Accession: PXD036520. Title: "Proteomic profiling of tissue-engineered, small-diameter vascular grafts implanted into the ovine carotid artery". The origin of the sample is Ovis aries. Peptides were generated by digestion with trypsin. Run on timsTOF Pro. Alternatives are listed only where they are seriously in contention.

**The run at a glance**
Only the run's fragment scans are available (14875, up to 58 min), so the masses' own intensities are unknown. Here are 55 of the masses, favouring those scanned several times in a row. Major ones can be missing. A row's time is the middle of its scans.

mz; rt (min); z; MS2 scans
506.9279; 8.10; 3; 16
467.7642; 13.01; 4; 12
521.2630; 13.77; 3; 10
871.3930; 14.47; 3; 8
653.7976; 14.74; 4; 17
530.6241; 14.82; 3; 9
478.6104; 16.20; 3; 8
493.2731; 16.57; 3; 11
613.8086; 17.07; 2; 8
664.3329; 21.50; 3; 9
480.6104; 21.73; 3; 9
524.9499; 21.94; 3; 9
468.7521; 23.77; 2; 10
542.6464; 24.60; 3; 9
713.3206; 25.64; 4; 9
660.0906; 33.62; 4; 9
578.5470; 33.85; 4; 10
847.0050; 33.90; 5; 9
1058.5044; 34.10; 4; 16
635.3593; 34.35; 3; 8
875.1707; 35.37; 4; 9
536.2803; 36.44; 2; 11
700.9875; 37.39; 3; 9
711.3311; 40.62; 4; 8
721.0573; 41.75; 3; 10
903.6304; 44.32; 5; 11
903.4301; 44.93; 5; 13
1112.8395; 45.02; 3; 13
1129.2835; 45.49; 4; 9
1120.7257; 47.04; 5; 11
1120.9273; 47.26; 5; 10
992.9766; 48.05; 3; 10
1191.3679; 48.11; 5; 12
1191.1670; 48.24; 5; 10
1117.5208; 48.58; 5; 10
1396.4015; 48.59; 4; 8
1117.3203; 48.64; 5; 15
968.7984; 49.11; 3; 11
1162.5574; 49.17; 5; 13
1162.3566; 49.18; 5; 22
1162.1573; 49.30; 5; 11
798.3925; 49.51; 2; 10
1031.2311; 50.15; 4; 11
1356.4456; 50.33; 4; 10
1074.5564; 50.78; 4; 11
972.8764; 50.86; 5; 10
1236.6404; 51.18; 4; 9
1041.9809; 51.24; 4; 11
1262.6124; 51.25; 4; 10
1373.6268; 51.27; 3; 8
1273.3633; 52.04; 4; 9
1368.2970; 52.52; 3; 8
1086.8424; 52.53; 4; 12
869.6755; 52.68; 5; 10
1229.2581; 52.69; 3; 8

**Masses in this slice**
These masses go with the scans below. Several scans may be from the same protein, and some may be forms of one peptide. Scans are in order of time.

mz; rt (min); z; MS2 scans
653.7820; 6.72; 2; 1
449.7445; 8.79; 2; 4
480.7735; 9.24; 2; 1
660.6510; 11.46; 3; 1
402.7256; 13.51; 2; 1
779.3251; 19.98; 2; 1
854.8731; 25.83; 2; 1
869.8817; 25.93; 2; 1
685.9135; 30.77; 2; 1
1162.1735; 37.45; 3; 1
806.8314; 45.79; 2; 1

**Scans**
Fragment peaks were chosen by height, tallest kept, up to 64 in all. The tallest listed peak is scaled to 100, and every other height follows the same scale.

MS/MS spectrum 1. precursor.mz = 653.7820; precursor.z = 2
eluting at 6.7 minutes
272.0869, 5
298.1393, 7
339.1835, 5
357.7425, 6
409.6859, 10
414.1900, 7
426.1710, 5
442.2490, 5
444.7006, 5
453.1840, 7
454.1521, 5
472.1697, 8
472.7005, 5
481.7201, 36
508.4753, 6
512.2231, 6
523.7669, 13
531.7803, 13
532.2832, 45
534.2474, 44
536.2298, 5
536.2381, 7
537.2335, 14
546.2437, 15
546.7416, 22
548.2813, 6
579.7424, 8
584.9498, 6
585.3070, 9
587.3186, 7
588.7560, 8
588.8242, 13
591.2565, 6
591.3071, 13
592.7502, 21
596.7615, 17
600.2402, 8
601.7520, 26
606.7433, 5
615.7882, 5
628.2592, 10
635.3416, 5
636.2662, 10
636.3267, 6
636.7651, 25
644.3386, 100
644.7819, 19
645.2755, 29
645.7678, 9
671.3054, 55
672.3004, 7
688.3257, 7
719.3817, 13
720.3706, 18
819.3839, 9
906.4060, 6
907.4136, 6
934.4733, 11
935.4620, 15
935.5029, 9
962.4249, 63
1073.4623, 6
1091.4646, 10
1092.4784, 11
Match: NTEGSFHC(+57.02)QAR
Confidence in the match: almost certain
Protein: Fibulin 2 (FBLN2, A0AC11DFK7)
Matched peaks: 409.6859 y6 2+; 444.7006 y7-NH3 2+; 472.1697 b5-NH3; 481.7201 y8 2+; 534.2474 y4; 537.2335 y9-H2O 2+; 546.2437 y9 2+; 596.7615 y10 2+; 636.2662 b6; 644.7819 prec-H2O 2+; 645.2755 prec-NH3 2+; 671.3054 y5; 962.4249 y8; 1073.4623 y9-H2O; 1091.4646 y9

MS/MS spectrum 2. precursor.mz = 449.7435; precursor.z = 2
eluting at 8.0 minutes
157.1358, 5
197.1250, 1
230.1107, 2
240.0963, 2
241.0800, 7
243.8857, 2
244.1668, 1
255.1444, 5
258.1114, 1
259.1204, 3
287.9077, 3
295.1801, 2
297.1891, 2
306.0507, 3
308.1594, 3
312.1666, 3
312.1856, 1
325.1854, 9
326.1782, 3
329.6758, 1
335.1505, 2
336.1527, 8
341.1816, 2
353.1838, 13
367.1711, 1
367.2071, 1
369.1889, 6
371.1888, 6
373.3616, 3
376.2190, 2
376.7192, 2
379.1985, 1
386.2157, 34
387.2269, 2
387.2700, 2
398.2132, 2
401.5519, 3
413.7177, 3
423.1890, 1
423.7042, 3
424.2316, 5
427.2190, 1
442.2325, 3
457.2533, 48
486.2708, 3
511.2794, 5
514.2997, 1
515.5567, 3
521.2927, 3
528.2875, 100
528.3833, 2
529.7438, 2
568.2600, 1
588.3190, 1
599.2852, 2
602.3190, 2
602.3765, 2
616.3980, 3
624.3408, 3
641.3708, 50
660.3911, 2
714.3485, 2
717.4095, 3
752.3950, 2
Match: EQLAAGGPR
Confidence in the match: almost certain
Protein: Fibulin 2 (FBLN2, A0AC11DFK7)
Matched peaks: 230.1107 a2; 240.0963 b2-H2O; 241.0800 b2-NH3; 255.1444 y2-NH3; 258.1114 b2; 312.1666 y3-NH3; 353.1838 b3-H2O; 369.1889 y4-NH3; 371.1888 b3; 386.2157 y4; 442.2325 b4; 457.2533 y5; 528.2875 y6; 624.3408 y7-NH3; 641.3708 y7; 752.3950 y8-NH3

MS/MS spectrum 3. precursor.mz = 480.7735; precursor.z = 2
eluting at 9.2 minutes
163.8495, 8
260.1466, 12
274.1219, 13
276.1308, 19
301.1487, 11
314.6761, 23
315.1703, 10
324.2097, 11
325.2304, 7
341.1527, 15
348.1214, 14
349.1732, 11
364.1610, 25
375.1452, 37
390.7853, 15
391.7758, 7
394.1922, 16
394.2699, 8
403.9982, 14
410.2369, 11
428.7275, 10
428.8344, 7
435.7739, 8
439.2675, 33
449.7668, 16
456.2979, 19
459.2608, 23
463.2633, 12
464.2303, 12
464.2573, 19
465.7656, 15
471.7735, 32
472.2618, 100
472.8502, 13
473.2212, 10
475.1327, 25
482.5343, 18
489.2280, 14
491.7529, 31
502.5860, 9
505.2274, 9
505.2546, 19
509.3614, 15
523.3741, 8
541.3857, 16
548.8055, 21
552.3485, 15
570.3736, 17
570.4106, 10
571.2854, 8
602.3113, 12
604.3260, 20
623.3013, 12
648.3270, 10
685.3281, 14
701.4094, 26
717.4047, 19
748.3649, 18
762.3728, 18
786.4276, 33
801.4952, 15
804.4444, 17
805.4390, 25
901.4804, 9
Match: RSLVIC(+57.02)GR
Confidence in the match: almost certain
Protein: Fibulin 2 (FBLN2, A0AC11DFK7)
Matched peaks: 375.1452 y3-NH3; 439.2675 b4-NH3; 456.2979 b4; 471.7735 prec-H2O 2+; 472.2618 prec-NH3 2+; 505.2546 y4; 552.3485 b5-NH3; 604.3260 y5; 717.4047 y6; 786.4276 b7; 804.4444 y7

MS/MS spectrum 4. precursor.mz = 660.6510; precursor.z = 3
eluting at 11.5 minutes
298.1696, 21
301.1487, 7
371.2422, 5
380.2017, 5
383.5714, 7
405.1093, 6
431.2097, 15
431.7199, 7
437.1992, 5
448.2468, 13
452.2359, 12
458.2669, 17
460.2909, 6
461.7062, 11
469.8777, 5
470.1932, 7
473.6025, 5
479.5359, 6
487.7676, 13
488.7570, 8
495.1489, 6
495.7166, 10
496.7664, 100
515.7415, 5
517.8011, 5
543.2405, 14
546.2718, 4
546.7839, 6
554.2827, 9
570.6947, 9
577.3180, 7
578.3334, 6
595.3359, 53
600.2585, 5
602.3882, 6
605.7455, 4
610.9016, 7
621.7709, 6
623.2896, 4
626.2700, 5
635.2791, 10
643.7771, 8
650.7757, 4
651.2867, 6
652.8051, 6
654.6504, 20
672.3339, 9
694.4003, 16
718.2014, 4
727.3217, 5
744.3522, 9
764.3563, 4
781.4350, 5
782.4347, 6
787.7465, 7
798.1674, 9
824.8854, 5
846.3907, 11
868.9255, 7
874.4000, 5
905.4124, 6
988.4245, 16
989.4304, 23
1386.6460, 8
Match: SRLEEEEDPNSVHSVPR
Confidence in the match: almost certain
Protein: Fibulin 2 (FBLN2, A0AC11DFK7)
Matched peaks: 298.1696 y5 2+; 301.1487 int. NSV; 371.2422 y3; 437.1992 b7 2+; 448.2468 y8 2+; 458.2669 y4; 487.7676 y9-H2O 2+; 496.7664 y9 2+; 543.2405 b9 2+; 554.2827 y10 2+; 577.3180 y5-H2O; 595.3359 y5; 600.2585 b10 2+; 643.7771 b11 2+; 654.6504 prec-H2O 3+; 694.4003 y6; 727.3217 b6-NH3; 744.3522 b6; 781.4350 y7; 846.3907 b15-NH3 2+; 988.4245 b8

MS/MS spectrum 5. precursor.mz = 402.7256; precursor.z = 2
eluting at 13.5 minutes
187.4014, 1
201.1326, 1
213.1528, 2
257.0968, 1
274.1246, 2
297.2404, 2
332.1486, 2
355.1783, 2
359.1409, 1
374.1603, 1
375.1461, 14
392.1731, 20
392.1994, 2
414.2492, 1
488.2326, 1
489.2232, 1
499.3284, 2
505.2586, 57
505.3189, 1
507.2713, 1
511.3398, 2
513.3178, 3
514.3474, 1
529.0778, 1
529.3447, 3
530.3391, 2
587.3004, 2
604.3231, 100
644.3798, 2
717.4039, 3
Against scan 3, the neutral mass is about 156.10 Da lighter. The peaks in common include scan 3's y4, y5 and y6.
Match: SLVIC(+57.02)GR
Confidence in the match: almost certain
Protein: Fibulin 2 (FBLN2, A0AC11DFK7)
Matched peaks: 274.1246 int. IC(+57.02); 374.1603 y3-H2O; 375.1461 y3-NH3; 392.1731 y3; 488.2326 y4-NH3; 505.2586 y4; 587.3004 y5-NH3; 604.3231 y5; 717.4039 y6

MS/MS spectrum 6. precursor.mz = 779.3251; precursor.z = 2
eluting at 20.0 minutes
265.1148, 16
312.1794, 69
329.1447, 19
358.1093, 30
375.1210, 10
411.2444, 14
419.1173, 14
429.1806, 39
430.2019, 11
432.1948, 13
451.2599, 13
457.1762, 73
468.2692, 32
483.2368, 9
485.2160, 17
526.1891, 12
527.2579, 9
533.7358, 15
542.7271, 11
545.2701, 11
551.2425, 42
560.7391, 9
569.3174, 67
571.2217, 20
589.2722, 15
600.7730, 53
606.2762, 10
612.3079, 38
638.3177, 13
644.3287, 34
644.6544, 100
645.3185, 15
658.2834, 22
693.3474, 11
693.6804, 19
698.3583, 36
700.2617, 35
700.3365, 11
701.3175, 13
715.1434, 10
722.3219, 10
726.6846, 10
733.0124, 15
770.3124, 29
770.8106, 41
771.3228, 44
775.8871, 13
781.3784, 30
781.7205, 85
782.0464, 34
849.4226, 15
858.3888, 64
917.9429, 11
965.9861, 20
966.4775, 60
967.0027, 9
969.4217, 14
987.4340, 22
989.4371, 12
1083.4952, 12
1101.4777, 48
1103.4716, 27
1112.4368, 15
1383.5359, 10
Match: C(+39.99)VDVNEC(+57.02)ETGVHR
Confidence in the match: more likely than not
Protein: Fibulin 2 (FBLN2, A0AC11DFK7), if the peptide is right
Matched peaks: 312.1794 y2; 329.1447 int. DVN; 358.1093 b3; 411.2444 y3; 429.1806 a4; 457.1762 b4; 468.2692 y4; 485.2160 y8-H2O 2+; 542.7271 y9-NH3 2+; 551.2425 y9 2+; 569.3174 y5; 571.2217 b5; 600.7730 y10 2+; 658.2834 y11 2+; 698.3583 y6; 700.2617 b6; 770.3124 prec-H2O 2+; 770.8106 prec-NH3 2+; 858.3888 y7; 969.4217 y8-H2O; 987.4340 y8; 1101.4777 y9; 1383.5359 b12

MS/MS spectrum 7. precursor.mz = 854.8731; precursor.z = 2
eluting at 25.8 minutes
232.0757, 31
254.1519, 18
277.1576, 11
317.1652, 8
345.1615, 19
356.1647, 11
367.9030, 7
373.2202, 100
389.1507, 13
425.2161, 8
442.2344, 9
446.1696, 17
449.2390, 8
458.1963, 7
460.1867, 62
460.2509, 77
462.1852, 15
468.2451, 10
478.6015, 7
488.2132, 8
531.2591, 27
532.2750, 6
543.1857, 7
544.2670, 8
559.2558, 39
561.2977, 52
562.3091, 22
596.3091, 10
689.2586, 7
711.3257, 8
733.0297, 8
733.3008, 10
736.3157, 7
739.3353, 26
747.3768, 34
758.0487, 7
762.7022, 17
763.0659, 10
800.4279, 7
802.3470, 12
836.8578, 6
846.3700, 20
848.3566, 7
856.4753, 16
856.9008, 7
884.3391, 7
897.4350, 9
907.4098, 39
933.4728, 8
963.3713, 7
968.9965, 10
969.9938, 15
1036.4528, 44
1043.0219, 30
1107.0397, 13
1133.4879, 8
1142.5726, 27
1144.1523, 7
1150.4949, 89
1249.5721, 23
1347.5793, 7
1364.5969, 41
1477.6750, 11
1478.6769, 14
Match: AC(+57.02)IDVNEC(+57.02)WTSPTR
Confidence in the match: almost certain
Protein: Fibulin 2 (FBLN2, A0AC11DFK7)
Matched peaks: 232.0757 b2; 317.1652 a3; 345.1615 b3; 373.2202 y3; 389.1507 int. C(+57.02)ID; 460.1867 b4; 460.2509 y4; 531.2591 a5; 544.2670 y5-NH3; 559.2558 b5; 561.2977 y5; 739.3353 y12 2+; 747.3768 y6; 802.3470 b7; 846.3700 prec-NH3 2+; 907.4098 y7; 1036.4528 y8; 1150.4949 y9; 1249.5721 y10; 1347.5793 y11-NH3; 1364.5969 y11; 1477.6750 y12; 1478.6769 y12 M+1

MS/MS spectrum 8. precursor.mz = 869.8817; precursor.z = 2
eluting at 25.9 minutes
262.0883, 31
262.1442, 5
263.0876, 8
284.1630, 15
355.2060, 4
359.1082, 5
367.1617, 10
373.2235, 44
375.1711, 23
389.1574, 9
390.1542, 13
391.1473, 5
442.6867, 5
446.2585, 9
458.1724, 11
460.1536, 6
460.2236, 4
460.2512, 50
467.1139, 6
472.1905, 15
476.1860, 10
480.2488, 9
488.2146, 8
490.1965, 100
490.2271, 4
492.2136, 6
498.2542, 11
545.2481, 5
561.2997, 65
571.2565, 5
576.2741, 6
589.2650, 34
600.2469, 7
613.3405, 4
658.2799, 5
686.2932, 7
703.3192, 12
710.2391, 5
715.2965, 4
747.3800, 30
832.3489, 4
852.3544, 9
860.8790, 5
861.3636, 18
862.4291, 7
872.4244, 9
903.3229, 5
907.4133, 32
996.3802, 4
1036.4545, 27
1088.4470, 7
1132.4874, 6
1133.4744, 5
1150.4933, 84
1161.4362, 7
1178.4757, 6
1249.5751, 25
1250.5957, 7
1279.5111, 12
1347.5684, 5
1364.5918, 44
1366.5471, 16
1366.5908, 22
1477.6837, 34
Match: TC(+57.02)IDVNEC(+57.02)WTSPTR
Confidence in the match: almost certain
Protein: a variant or close relative of Fibulin 2 (FBLN2, A0AC11DFK7)
Matched peaks: 262.0883 b2; 355.2060 y3-H2O; 373.2235 y3; 375.1711 b3; 460.2512 y4; 472.1905 b4-H2O; 490.1965 b4; 561.2997 y5; 571.2565 b5-H2O; 589.2650 b5; 686.2932 b6-NH3; 703.3192 b6; 747.3800 y6; 832.3489 b7; 860.8790 prec-H2O 2+; 861.3636 prec-NH3 2+; 907.4133 y7; 1036.4545 y8; 1132.4874 y9-H2O; 1133.4744 y9-NH3; 1150.4933 y9; 1161.4362 b9-NH3; 1178.4757 b9; 1249.5751 y10; 1279.5111 b10; 1347.5684 y11-NH3; 1364.5918 y11; 1366.5471 b11; 1477.6837 y12

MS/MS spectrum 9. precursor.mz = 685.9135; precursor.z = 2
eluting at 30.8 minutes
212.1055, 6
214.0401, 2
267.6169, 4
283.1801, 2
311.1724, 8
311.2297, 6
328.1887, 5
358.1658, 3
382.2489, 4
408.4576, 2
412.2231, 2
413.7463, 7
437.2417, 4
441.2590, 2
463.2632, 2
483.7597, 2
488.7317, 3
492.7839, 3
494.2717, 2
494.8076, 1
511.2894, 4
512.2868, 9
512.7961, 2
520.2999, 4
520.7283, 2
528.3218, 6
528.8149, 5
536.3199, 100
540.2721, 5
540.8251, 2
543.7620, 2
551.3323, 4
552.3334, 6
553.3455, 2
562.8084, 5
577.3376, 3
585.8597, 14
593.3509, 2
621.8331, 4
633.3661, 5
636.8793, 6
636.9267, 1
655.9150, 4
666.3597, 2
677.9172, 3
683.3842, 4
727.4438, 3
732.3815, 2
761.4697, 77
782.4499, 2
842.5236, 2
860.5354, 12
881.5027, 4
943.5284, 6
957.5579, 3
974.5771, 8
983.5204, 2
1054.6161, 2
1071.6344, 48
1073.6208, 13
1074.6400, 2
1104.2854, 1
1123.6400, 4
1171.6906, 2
Match: VTVPNVPIRFTK
Confidence in the match: almost certain
Protein: Adiponectin, C1Q and collagen domain containing (ADIPOQ, A0AC11E8S9)
Matched peaks: 212.1055 int. PN; 311.1724 int. VPN; 412.2231 int. TVPN; 511.2894 b5; 536.3199 y9 2+; 551.3323 y4; 577.3376 y10-NH3 2+; 585.8597 y10 2+; 761.4697 y6; 842.5236 y7-H2O; 860.5354 y7; 957.5579 y8-NH3; 974.5771 y8; 1054.6161 y9-NH3; 1071.6344 y9

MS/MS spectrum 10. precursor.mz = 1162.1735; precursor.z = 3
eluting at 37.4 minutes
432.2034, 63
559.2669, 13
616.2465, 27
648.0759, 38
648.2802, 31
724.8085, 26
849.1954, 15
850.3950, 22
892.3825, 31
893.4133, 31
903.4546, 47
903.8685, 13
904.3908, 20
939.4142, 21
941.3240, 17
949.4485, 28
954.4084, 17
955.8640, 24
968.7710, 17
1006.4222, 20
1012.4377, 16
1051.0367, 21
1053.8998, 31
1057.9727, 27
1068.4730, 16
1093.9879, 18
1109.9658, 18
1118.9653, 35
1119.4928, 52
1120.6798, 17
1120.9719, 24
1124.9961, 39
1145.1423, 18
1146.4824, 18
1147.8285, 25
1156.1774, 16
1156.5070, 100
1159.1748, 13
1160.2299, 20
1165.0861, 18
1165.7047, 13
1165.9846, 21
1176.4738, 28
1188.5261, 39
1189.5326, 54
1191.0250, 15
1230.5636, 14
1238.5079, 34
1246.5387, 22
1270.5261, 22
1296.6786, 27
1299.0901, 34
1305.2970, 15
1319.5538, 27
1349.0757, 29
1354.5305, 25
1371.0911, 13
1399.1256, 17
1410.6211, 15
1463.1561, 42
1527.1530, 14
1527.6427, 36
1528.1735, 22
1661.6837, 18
Match: ERC(+57.02)LEGFLQDPEGNC(+57.02)VDINEC(+57.02)TSLSEPC(+57.02)R
Confidence in the match: highly likely
Protein: Fibulin 2 (FBLN2, A0AC11DFK7)
Matched peaks: 432.2034 y3; 559.2669 b4; 648.2802 y5; 724.8085 y12-NH3 2+; 892.3825 b7; 949.4485 y8; 1057.9727 b18-H2O 2+; 1109.9658 y19-H2O 2+; 1118.9653 y19 2+; 1156.1774 prec-H2O 3+; 1156.5070 prec-NH3 3+; 1176.4738 y20 2+; 1188.5261 b20 2+; 1230.5636 b10-H2O; 1238.5079 y10; 1410.6211 b24-NH3 2+; 1527.1530 b26 2+; 1527.6427 b26 2+ M+1

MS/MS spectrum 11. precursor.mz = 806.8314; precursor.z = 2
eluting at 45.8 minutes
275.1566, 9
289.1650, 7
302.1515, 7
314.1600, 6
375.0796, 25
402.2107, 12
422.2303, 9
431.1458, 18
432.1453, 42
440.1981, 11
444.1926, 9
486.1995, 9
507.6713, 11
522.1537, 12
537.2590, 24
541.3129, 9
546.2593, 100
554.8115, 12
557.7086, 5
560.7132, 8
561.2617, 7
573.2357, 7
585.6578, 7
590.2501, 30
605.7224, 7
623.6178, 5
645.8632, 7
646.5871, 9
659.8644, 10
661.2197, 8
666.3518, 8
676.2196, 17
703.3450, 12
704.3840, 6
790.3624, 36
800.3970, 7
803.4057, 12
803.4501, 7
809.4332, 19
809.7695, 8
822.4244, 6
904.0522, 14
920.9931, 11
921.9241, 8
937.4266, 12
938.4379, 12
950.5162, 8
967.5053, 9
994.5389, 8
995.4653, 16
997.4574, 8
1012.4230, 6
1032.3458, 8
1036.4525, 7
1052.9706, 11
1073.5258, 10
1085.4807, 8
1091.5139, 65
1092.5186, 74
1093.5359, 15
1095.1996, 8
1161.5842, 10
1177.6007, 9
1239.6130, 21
Match: C(+39.99)AC(+57.02)FPGFSLQDDGR
Confidence in the match: about even
Protein: Fibulin 2 (FBLN2, A0AC11DFK7), if the peptide is right
Matched peaks: 302.1515 int. FPG; 375.0796 b3; 522.1537 b4; 537.2590 y10-H2O 2+; 546.2593 y10 2+; 573.2357 y5-NH3; 590.2501 y5; 676.2196 b6; 703.3450 y6; 790.3624 y7; 937.4266 y8; 938.4379 y8 M+1; 1091.5139 y10; 1092.5186 y10 M+1

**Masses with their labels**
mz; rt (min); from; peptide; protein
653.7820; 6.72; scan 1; NTEGSFHC(+57.02)QAR; FBLN2
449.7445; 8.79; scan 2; EQLAAGGPR; FBLN2
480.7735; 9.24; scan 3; RSLVIC(+57.02)GR; FBLN2
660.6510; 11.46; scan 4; SRLEEEEDPNSVHSVPR; FBLN2
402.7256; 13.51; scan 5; SLVIC(+57.02)GR; FBLN2
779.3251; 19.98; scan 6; C(+39.99)VDVNEC(+57.02)ETGVHR (uncertain); FBLN2, if the peptide is right
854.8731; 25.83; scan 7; AC(+57.02)IDVNEC(+57.02)WTSPTR; FBLN2
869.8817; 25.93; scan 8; TC(+57.02)IDVNEC(+57.02)WTSPTR; a variant or close relative of FBLN2
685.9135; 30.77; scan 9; VTVPNVPIRFTK; ADIPOQ
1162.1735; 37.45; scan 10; ERC(+57.02)LEGFLQDPEGNC(+57.02)VDINEC(+57.02)TSLSEPC(+57.02)R; FBLN2
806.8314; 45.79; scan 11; C(+39.99)AC(+57.02)FPGFSLQDDGR (only a guess); FBLN2, if the peptide is right

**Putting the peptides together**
- Scans 1, 2, 3, 4, 5, 7, 8 and 10: 8 peptides of Fibulin 2 (FBLN2, A0AC11DFK7) or of its close relatives. Scans 6 and 11 may belong here too.